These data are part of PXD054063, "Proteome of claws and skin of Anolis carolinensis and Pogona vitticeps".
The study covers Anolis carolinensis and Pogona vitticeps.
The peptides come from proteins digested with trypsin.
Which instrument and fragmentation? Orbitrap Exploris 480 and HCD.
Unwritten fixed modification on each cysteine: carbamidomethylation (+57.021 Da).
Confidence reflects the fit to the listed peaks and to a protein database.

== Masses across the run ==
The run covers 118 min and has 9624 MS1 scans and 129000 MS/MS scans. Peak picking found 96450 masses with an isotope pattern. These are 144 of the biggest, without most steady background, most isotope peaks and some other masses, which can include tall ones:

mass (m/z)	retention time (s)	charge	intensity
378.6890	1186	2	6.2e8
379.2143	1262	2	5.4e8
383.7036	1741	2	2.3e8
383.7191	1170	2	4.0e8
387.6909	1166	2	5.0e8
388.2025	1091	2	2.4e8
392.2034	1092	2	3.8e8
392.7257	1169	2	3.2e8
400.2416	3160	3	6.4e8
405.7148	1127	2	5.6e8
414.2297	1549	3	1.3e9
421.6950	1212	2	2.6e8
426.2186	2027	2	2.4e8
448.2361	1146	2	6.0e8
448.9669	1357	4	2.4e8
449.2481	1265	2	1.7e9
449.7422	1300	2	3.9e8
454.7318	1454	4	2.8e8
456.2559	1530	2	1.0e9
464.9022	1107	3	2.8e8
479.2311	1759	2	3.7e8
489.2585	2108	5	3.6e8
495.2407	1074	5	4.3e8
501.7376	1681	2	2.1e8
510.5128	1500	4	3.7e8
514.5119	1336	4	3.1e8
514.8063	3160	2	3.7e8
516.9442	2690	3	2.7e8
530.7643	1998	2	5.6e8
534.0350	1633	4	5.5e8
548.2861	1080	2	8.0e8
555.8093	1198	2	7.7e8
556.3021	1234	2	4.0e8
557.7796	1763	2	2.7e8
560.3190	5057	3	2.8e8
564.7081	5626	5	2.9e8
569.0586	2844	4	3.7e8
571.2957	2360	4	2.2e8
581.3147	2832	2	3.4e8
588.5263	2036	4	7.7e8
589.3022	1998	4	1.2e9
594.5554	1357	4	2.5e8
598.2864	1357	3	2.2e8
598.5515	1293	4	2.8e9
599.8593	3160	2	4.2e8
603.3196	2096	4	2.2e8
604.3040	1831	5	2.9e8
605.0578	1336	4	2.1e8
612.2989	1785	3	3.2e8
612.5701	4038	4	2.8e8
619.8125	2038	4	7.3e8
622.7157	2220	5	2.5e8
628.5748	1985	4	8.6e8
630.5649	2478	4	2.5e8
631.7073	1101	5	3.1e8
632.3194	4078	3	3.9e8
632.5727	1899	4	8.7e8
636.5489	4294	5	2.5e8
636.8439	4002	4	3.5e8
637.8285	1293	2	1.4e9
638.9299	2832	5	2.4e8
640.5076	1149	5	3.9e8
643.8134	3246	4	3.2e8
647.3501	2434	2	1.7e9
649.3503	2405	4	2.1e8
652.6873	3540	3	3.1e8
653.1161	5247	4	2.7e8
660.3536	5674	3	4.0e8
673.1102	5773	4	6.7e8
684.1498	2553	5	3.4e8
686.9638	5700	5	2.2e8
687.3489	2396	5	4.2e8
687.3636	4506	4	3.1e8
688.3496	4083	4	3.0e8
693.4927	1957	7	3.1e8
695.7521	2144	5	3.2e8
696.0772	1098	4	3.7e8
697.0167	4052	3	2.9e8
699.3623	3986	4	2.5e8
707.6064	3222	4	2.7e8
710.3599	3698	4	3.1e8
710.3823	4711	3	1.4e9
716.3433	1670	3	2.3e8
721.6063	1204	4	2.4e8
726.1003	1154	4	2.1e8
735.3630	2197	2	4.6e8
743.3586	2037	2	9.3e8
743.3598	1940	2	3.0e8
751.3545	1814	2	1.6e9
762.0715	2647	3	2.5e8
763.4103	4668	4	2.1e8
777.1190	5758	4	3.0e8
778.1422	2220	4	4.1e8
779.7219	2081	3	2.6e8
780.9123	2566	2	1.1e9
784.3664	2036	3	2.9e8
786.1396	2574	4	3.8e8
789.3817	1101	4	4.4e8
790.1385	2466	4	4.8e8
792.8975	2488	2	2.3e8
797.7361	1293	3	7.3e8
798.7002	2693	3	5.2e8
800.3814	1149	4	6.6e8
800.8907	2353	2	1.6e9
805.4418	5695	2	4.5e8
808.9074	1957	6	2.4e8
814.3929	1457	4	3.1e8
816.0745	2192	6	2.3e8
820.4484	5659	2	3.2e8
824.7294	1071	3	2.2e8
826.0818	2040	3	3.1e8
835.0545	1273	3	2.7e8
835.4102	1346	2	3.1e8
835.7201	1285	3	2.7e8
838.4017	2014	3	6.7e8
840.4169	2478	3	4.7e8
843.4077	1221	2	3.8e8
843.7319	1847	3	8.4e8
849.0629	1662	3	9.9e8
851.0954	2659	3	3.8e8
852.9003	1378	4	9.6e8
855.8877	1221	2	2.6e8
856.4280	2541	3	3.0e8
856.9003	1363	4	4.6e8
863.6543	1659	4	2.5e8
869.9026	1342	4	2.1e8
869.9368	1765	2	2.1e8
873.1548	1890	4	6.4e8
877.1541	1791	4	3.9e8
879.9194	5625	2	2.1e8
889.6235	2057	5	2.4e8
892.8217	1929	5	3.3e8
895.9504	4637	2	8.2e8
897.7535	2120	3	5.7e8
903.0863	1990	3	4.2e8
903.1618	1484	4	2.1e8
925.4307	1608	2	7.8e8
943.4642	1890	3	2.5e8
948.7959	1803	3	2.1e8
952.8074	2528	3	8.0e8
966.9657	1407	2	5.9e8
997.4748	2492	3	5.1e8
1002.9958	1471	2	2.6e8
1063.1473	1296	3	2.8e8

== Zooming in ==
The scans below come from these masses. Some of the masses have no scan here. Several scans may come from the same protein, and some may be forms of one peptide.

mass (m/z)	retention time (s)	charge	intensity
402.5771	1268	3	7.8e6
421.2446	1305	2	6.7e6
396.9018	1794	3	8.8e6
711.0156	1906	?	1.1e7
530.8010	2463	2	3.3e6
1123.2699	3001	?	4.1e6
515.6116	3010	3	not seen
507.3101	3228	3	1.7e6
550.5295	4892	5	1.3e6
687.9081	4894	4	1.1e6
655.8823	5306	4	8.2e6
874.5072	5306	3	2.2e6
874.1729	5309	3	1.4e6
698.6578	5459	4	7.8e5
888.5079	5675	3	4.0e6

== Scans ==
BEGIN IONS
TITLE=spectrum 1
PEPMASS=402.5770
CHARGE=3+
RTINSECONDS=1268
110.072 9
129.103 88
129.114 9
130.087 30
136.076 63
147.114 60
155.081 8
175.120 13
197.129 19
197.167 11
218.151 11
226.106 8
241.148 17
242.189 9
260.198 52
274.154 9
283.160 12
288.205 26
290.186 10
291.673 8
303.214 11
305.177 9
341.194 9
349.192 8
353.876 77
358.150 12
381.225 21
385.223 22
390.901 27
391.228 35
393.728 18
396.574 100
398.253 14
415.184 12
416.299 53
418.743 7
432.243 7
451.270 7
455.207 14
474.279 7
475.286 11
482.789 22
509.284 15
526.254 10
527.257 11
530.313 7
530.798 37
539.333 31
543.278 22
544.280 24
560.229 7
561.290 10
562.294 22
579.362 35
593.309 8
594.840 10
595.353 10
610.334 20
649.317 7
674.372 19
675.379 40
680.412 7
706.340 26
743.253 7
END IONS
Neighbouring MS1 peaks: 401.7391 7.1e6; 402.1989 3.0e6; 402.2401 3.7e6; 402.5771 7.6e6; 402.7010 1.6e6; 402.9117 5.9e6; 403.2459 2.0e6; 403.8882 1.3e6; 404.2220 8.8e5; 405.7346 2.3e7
Likeliest peptide: QLRQTYIRK
Posterior probability: 99%
Protein: Myosin-binding protein C, fast-type isoform X1 (MYBPC2, A0A6J0UT60)
Matched peaks: y1 147.114; y2 303.214; y3 416.299; y4 579.362; y4 2+ 290.186; y5 680.412; y7 2+ 482.789; y8 2+ 539.333; b3 398.253; b8 2+ 530.313; y1-H2O 129.103; y1-NH3 130.087; y7-NH3 2+ 474.279; b3-NH3 381.225; b4-NH3 509.284; b5-NH3 610.334; b5-H2O 2+ 305.177; p-H2O 3+ 396.574; R immonium 129.114; Y immonium 136.076

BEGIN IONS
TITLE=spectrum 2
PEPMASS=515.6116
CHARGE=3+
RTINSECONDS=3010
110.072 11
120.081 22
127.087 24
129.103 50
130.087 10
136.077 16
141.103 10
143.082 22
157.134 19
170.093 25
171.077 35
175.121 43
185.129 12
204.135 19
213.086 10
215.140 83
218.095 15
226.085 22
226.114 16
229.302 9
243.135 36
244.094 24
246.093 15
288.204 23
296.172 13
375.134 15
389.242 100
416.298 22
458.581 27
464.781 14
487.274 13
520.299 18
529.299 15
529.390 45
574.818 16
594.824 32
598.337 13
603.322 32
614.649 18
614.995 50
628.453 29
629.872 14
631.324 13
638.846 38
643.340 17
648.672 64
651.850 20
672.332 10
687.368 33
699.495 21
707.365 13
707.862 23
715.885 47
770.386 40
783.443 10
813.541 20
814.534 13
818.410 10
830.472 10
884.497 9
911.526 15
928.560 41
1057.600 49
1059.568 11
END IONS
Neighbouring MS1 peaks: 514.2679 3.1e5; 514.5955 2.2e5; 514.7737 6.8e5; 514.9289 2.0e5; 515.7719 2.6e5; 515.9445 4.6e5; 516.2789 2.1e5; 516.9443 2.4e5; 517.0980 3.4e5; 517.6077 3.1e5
Likeliest peptide: IENMEDNAVIKIR
Posterior probability: 99%
Protein: Myosin-binding protein C, fast-type isoform X1 (MYBPC2, A0A6J0UT60)
Matched peaks: y1 175.121; y2 288.204; y3 416.298; y4 529.390; y5 628.453; y6 699.495; y7 813.541; y8 928.560; y8 2+ 464.781; y9 1057.600; y9 2+ 529.299; y10 2+ 594.824; y11 2+ 651.850; b2 243.135; y8-NH3 911.526; y9-H2O 2+ 520.299; y11-NH3 2+ 643.340; y12-H2O 2+ 707.365; y12-NH3 2+ 707.862; a2 215.140; internal ENM 375.134

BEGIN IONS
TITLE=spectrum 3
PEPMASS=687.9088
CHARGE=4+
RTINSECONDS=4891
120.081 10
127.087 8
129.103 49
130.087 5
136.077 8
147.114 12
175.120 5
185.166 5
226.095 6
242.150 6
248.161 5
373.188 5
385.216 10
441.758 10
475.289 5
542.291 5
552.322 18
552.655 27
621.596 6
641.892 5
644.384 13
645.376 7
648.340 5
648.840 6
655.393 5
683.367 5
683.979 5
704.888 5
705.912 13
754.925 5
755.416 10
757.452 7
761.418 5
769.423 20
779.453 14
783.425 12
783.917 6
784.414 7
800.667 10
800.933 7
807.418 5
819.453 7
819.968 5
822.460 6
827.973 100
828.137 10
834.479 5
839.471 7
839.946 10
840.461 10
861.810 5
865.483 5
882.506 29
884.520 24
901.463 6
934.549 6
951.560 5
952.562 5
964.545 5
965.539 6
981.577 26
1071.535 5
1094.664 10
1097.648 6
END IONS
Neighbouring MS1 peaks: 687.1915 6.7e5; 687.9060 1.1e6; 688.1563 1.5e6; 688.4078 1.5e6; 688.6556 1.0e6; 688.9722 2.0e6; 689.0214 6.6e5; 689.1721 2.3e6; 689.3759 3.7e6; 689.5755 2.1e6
Likeliest peptide: KVGEQINLVIPFQGKPRPIVTWTK
Posterior probability: 90%
Protein: Myosin-binding protein C, fast-type isoform X1 (MYBPC2, A0A6J0UT60)
Matched peaks: y1 147.114; y2 248.161; y9 1097.648; y11 2+ 641.892; y12 2+ 705.912; y13 2+ 779.453; y14 2+ 827.973; y14 3+ 552.322; y15 2+ 884.520; b5 542.291; b7 769.423; b7 2+ 385.216; b8 882.506; b8 2+ 441.758; b9 981.577; b10 1094.664; b22 3+ 834.479; y1-H2O 129.103; y1-NH3 130.087; y14-NH3 2+ 819.453; b8-NH3 865.483; b9-NH3 964.545; internal QI 242.150; internal PFQ 373.188; F immonium 120.081; y14 3+ 13C 552.655

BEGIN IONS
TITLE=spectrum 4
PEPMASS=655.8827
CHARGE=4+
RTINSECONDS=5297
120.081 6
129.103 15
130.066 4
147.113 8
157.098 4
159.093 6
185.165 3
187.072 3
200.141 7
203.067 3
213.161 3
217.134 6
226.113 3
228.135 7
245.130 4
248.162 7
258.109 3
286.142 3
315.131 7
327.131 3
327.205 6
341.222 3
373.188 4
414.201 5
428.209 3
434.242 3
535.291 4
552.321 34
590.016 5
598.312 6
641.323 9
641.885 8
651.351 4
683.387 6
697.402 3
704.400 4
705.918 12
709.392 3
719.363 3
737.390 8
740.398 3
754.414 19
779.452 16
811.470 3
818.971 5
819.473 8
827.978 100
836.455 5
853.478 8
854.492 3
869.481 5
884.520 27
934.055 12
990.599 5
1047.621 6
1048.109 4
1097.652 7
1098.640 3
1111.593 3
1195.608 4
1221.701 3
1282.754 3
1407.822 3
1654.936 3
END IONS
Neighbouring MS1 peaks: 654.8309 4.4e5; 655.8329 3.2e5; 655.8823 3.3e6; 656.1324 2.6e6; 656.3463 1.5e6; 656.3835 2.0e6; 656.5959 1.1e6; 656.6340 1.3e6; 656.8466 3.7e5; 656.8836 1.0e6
Compared with scan 3, the neutral mass is about 128.10 Da lighter. The peaks in common include that scan's y2, y9, y11 2+, y12 2+, y13 2+, y14 2+, y14 3+ and y15 2+. Moved by the same mass: scan 3's b7 to 641.323 (b6 here), b8 to 754.414 (b7 here), b9 to 853.478 (b8 here).
Likeliest peptide: VGEQINLVIPFQGKPRPIVTWTK
Posterior probability: 99%
Protein: Myosin-binding protein C, fast-type isoform X1 (MYBPC2, A0A6J0UT60)
Matched peaks: y1 147.113; y2 248.162; y3 434.242; y4 535.291; y9 1097.652; y11 2+ 641.885; y12 2+ 705.918; y13 2+ 779.452; y14 1654.936; y14 2+ 827.978; y14 3+ 552.321; y15 2+ 884.520; y15 3+ 590.016; y16 2+ 934.055; y17 2+ 990.599; y18 2+ 1047.621; b2 157.098; b3 286.142; b4 414.201; b6 641.323; b7 754.414; b8 853.478; y12-NH3 2+ 697.402; y14-H2O 2+ 818.971; y14-NH3 2+ 819.473; b7-NH3 737.390; b8-NH3 836.455; a2 129.103; internal LV-CO 185.165; internal GE 187.072; internal IN-CO 200.141; internal LV 213.161; internal PF-CO 217.134; internal IN 228.135; internal PF 245.130; internal EQ 258.109; internal GEQ 315.131; internal NLV 327.205; internal INL 341.222; internal PFQ 373.188; F immonium 120.081; W immonium 159.093

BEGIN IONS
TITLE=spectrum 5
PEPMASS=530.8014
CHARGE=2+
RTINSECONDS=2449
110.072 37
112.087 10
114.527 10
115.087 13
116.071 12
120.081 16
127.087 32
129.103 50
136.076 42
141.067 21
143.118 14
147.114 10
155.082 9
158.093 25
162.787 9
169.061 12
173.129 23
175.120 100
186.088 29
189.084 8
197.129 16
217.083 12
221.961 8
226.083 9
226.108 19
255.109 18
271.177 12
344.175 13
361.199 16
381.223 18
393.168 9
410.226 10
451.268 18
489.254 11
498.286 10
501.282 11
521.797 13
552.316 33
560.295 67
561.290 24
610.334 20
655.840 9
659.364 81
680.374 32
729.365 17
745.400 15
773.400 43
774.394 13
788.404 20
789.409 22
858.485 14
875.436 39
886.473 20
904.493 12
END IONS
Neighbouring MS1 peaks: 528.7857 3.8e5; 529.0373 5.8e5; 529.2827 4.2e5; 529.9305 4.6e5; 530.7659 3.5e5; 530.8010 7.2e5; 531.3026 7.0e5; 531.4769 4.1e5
Likeliest peptide: [Gln->pyro-Glu]-QLRQTYIR
Posterior probability: 75%
Protein: Myosin-binding protein C, fast-type isoform X1 (MYBPC2, A0A6J0UT60), if the peptide is right
Matched peaks: y1 175.120; y3 451.268; y4 552.316; y5 680.374; b3 381.223; b5 610.334; b6 773.400; b7 886.473; y1-NH3 158.093; y2-NH3 271.177; y6-NH3 2+ 410.226; a2 197.129; a6 745.400; a7 858.485; p-H2O 2+ 521.797; R-NH3 immonium 112.087; Y immonium 136.076

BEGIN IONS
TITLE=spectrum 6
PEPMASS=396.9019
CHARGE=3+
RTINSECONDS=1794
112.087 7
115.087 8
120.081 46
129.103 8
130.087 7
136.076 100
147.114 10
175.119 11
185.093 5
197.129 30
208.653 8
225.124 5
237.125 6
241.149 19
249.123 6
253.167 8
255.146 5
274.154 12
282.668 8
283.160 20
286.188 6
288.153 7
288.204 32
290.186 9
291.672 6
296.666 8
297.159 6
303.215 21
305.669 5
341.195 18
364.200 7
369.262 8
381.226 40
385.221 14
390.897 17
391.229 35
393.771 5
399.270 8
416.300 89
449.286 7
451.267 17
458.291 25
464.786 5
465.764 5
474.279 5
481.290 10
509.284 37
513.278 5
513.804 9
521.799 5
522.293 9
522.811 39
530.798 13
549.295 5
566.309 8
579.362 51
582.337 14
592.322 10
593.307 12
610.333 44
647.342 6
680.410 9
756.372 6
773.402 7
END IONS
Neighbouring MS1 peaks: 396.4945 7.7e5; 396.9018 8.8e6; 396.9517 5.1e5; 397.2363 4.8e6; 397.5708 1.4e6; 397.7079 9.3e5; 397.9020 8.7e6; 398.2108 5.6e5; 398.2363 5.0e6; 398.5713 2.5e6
Compared with scan 1, the neutral mass is about 17.03 Da lighter. The peaks in common include that scan's y1, y2, y3, y4, y4 2+ and y5. Shifted by that mass, divided by the ion's charge: scan 1's b3 to 381.226, b8 2+ to 521.799.
Likeliest peptide: [Gln->pyro-Glu]-QLRQTYIRK
Posterior probability: 99%
Protein: Myosin-binding protein C, fast-type isoform X1 (MYBPC2, A0A6J0UT60)
Matched peaks: y1 147.114; y2 303.215; y3 416.300; y3 2+ 208.653; y4 579.362; y4 2+ 290.186; y5 680.410; b2 225.124; b3 381.226; b4 509.284; b4 2+ 255.146; b5 610.333; b5 2+ 305.669; b6 773.402; b8 2+ 521.799; y1-H2O 129.103; y1-NH3 130.087; y2-NH3 286.188; y3-NH3 399.270; y7-NH3 2+ 474.279; b3-NH3 364.200; b5-H2O 592.322; b5-NH3 593.307; b5-H2O 2+ 296.666; b5-NH3 2+ 297.159; b6-NH3 756.372; b8-NH3 2+ 513.278; a2 197.129; a4 481.290; a5 582.337; p-H2O 3+ 390.897; p-NH3 3+ 391.229; R-NH3 immonium 112.087; Y immonium 136.076

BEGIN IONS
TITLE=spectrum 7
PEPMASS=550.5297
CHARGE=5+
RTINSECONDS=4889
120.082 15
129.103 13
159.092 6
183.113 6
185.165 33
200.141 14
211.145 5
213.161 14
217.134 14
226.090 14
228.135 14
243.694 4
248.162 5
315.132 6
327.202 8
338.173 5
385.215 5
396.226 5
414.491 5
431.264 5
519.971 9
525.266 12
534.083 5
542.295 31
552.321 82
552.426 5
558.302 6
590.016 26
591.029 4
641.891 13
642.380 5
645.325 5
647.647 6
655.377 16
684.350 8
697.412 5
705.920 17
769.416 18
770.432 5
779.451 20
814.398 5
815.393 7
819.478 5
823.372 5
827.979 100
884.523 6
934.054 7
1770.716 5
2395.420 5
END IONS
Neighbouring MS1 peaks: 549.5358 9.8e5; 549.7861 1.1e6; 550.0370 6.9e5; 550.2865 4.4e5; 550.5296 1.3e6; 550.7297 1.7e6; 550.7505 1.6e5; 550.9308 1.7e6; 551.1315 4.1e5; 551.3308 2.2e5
Same neutral mass as scan 3, in a different charge state and at about the same time. Recurring here: scan 3's b7 2+, y2, y11 2+, y12 2+, y13 2+, y14 2+, y14 3+ and y15 2+.
Likeliest peptide: KVGEQINLVIPFQGKPRPIVTWTK
Posterior probability: 90%
Protein: Myosin-binding protein C, fast-type isoform X1 (MYBPC2, A0A6J0UT60)
Matched peaks: y2 248.162; y11 2+ 641.891; y12 2+ 705.920; y13 2+ 779.451; y13 3+ 519.971; y14 2+ 827.979; y14 3+ 552.321; y15 2+ 884.523; y15 3+ 590.016; y16 2+ 934.054; b5 542.295; b6 655.377; b7 769.416; b7 2+ 385.215; y1-H2O 129.103; b2-NH3 211.145; b4-H2O 396.226; b5-NH3 525.266; internal LV-CO 185.165; internal IN-CO 200.141; internal LV 213.161; internal IN 228.135; internal GEQ 315.132; internal NLV 327.202; internal PFQGK 558.302; F immonium 120.082; W immonium 159.092

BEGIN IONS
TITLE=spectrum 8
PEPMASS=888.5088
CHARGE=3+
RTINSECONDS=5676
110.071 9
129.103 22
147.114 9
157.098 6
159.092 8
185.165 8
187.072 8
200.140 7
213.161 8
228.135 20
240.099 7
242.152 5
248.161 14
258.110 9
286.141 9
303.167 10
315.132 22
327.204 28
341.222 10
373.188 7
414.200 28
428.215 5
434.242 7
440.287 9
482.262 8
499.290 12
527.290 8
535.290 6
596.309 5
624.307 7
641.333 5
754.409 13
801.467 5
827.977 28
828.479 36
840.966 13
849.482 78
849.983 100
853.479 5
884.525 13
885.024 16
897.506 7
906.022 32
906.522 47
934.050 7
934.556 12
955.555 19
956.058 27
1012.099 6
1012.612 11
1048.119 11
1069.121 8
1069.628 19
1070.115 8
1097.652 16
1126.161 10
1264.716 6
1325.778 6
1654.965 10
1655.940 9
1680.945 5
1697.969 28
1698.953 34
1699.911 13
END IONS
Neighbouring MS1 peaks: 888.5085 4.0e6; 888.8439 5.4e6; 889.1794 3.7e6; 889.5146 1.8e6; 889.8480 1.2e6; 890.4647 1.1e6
Relative to scan 4, the neutral mass is about 43.00 Da heavier. Recurring here: that scan's b6, b7, b8, y1, y2, y3, y4 and y9. Shifted by that mass, divided by the ion's charge: that scan's y14 to 1697.969, y14 2+ to 849.482, y15 2+ to 906.022, y16 2+ to 955.555, y17 2+ to 1012.099.
Likeliest peptide: VGEQINLVIPFQGK[Carbamyl]PRPIVTWTK
Posterior probability: 80%
Protein: Myosin-binding protein C, fast-type isoform X1 (MYBPC2, A0A6J0UT60), if the peptide is right
Matched peaks: y1 147.114; y2 248.161; y3 434.242; y4 535.290; y9 1097.652; y11 1325.778; y14 1697.969; y14 2+ 849.482; y15 2+ 906.022; y16 2+ 955.555; y17 2+ 1012.099; y18 2+ 1069.121; b2 157.098; b3 286.141; b4 414.200; b5 527.290; b6 641.333; b7 754.409; b8 853.479; y14-NH3 2+ 840.966; y15-NH3 2+ 897.506; b6-NH3 624.307; a2 129.103; a5 499.290; internal GEQ 315.132; internal NLV 327.204; internal INL 341.222; internal PFQ 373.188; internal GEQI 428.215; internal INLV 440.287; W immonium 159.092; y14 2+ 13C 849.983; y15 2+ 13C 906.522; y16 2+ 13C 956.058

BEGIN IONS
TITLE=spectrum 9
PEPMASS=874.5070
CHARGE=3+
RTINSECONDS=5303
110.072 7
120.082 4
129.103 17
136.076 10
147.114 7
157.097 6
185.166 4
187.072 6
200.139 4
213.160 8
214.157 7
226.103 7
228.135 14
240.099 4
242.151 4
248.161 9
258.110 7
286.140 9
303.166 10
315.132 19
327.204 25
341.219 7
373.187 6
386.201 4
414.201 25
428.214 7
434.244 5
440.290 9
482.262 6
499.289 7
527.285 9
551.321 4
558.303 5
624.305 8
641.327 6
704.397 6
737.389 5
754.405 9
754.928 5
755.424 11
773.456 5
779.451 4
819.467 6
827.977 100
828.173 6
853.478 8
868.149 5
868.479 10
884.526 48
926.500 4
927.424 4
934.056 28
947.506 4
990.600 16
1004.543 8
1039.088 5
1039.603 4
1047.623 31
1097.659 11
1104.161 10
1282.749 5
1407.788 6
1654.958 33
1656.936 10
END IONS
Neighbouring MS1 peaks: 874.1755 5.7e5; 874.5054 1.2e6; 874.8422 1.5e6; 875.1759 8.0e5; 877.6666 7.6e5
Likeliest peptide: VGEQINLVIPFQGKPRPIVTWTK at M+1
Posterior probability: 99%
Protein: Myosin-binding protein C, fast-type isoform X1 (MYBPC2, A0A6J0UT60)
Matched peaks: y1 147.114; y2 248.161; y3 434.244; y9 1097.659; y11 1282.749; y13 2+ 779.451; y14 1654.958; y14 2+ 827.977; y15 2+ 884.526; y16 2+ 934.056; y17 2+ 990.600; y18 2+ 1047.623; y19 2+ 1104.161; b2 157.097; b3 286.140; b4 414.201; b5 527.285; b6 641.327; b7 754.405; b8 853.478; y14-NH3 2+ 819.467; y18-NH3 2+ 1039.088; b6-NH3 624.305; b7-NH3 737.389; a2 129.103; a5 499.289; internal LV-CO 185.166; internal GE 187.072; internal IN-CO 200.139; internal LV 213.160; internal QI-CO 214.157; internal IN 228.135; internal EQ-H2O 240.099; internal QI 242.151; internal EQ 258.110; internal GEQ 315.132; internal NLV 327.204; internal INL 341.219; internal PFQ 373.187; internal GEQI 428.214; internal INLV 440.290; internal PFQGK 558.303; F immonium 120.082

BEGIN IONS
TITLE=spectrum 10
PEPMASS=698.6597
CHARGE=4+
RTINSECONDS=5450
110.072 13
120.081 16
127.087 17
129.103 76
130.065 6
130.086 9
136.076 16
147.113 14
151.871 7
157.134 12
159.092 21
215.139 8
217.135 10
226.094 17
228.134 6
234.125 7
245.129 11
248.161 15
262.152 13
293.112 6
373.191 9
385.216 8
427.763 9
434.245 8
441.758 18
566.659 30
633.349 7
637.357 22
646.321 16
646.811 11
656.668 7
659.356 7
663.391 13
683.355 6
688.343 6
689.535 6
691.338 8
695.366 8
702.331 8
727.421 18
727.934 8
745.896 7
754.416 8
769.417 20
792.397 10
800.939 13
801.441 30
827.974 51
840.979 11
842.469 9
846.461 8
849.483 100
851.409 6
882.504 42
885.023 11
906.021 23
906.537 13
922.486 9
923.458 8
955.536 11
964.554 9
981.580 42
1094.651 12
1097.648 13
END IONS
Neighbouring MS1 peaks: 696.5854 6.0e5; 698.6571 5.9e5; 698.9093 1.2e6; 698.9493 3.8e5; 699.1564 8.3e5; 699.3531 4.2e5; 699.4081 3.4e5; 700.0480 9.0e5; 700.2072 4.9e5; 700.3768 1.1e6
Likeliest peptide: KVGEQINLVIPFQGK[Carbamyl]PRPIVTWTK
Posterior probability: 40%
Protein: Myosin-binding protein C, fast-type isoform X1 (MYBPC2, A0A6J0UT60), if the peptide is right
Matched peaks: y1 147.113; y2 248.161; y3 434.245; y9 1097.648; y11 2+ 663.391; y12 2+ 727.421; y14 2+ 849.483; y14 3+ 566.659; y15 2+ 906.021; b7 769.417; b7 2+ 385.216; b8 882.504; b8 2+ 441.758; b9 981.580; b10 1094.651; y1-H2O 129.103; y1-NH3 130.086; y14-NH3 2+ 840.979; b9-NH3 964.554; internal PF-CO 217.135; internal IN 228.134; internal PF 245.129; internal PFQ 373.191; F immonium 120.081; W immonium 159.092

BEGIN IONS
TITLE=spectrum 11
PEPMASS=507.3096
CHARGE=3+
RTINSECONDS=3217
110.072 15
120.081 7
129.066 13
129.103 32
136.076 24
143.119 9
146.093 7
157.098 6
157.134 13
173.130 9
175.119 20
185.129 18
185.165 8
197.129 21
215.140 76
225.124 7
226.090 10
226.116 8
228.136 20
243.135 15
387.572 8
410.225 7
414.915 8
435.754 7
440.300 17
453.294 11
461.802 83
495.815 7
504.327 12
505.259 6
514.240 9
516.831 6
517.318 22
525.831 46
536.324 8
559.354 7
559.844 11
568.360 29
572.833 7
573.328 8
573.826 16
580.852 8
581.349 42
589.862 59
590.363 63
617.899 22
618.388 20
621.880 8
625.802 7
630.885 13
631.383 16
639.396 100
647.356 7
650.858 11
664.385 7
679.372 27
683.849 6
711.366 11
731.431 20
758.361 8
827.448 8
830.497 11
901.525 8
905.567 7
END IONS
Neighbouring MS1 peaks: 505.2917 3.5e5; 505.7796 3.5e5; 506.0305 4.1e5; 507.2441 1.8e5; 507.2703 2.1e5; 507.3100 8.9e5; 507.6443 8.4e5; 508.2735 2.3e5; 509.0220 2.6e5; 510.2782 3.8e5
Likeliest peptide: EIVQQPK[Carbamyl]IRLPR
Posterior probability: 35%
Protein: Myosin-binding protein C, fast-type isoform X1 (MYBPC2, A0A6J0UT60), if the peptide is right
Matched peaks: y1 175.119; y7 2+ 461.802; y8 2+ 525.831; y9 2+ 589.862; y10 2+ 639.396; b2 243.135; y7-NH3 905.567; y7-NH3 2+ 453.294; y8-NH3 2+ 517.318; y9-NH3 2+ 581.349; y10-NH3 2+ 630.885; b2-H2O 225.124; a2 215.140; internal VQ 228.136; y9 2+ 13C 590.363; y10-NH3 2+ 13C 631.383

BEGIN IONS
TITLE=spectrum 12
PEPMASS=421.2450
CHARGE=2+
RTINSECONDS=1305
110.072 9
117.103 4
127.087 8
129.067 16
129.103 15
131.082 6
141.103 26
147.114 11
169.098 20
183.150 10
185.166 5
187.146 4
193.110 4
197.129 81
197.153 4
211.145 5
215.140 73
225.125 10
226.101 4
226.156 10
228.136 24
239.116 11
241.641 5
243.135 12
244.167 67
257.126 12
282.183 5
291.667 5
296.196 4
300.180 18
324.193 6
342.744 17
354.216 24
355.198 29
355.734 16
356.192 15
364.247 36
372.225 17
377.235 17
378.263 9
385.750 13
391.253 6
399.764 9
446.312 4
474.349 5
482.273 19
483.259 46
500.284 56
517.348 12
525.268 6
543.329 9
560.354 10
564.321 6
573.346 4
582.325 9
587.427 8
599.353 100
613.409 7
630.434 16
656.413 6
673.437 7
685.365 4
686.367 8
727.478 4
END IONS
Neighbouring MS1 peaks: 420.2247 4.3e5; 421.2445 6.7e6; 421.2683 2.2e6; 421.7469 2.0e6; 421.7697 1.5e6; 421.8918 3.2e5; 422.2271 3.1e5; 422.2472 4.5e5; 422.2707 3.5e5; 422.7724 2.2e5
Likeliest peptide: EIVQQPK
Posterior probability: 90%
Protein: Myosin-binding protein C, fast-type isoform X1 (MYBPC2, A0A6J0UT60)
Matched peaks: y1 147.114; y2 244.167; y3 372.225; y4 500.284; y5 599.353; y5 2+ 300.180; b2 243.135; y1-H2O 129.103; y2-H2O 226.156; y3-H2O 354.216; y3-NH3 355.198; y4-H2O 482.273; y4-NH3 483.259; y5-NH3 582.325; y5-NH3 2+ 291.667; b2-H2O 225.125; b3-H2O 324.193; a2 215.140; internal VQ 228.136; internal QQ 257.126; internal VQQ 356.192

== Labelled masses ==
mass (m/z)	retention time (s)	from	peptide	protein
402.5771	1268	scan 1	QLRQTYIRK	MYBPC2
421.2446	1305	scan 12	EIVQQPK	MYBPC2
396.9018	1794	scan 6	[Gln->pyro-Glu]-QLRQTYIRK	MYBPC2
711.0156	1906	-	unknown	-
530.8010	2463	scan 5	[Gln->pyro-Glu]-QLRQTYIR (uncertain)	MYBPC2, if the peptide is right
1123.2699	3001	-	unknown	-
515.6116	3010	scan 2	IENMEDNAVIKIR	MYBPC2
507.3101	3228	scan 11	EIVQQPK[Carbamyl]IRLPR (only a guess)	MYBPC2, if the peptide is right
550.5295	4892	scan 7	KVGEQINLVIPFQGKPRPIVTWTK	MYBPC2
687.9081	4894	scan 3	KVGEQINLVIPFQGKPRPIVTWTK	MYBPC2
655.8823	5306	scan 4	VGEQINLVIPFQGKPRPIVTWTK	MYBPC2
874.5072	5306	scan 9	VGEQINLVIPFQGKPRPIVTWTK at M+1	MYBPC2
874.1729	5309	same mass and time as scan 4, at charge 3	VGEQINLVIPFQGKPRPIVTWTK	MYBPC2
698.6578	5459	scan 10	KVGEQINLVIPFQGK[Carbamyl]PRPIVTWTK (only a guess)	MYBPC2, if the peptide is right
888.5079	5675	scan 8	VGEQINLVIPFQGK[Carbamyl]PRPIVTWTK (uncertain)	MYBPC2, if the peptide is right

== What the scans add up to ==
- Scans 1, 2, 3, 4, 6, 7, 9 and 12: 5 peptides of Myosin-binding protein C, fast-type isoform X1 (MYBPC2, A0A6J0UT60). These scans cover residues 835-841, 847-878 and 918-930 of its 1143 residues. Scans 5, 8, 10 and 11 may belong here too.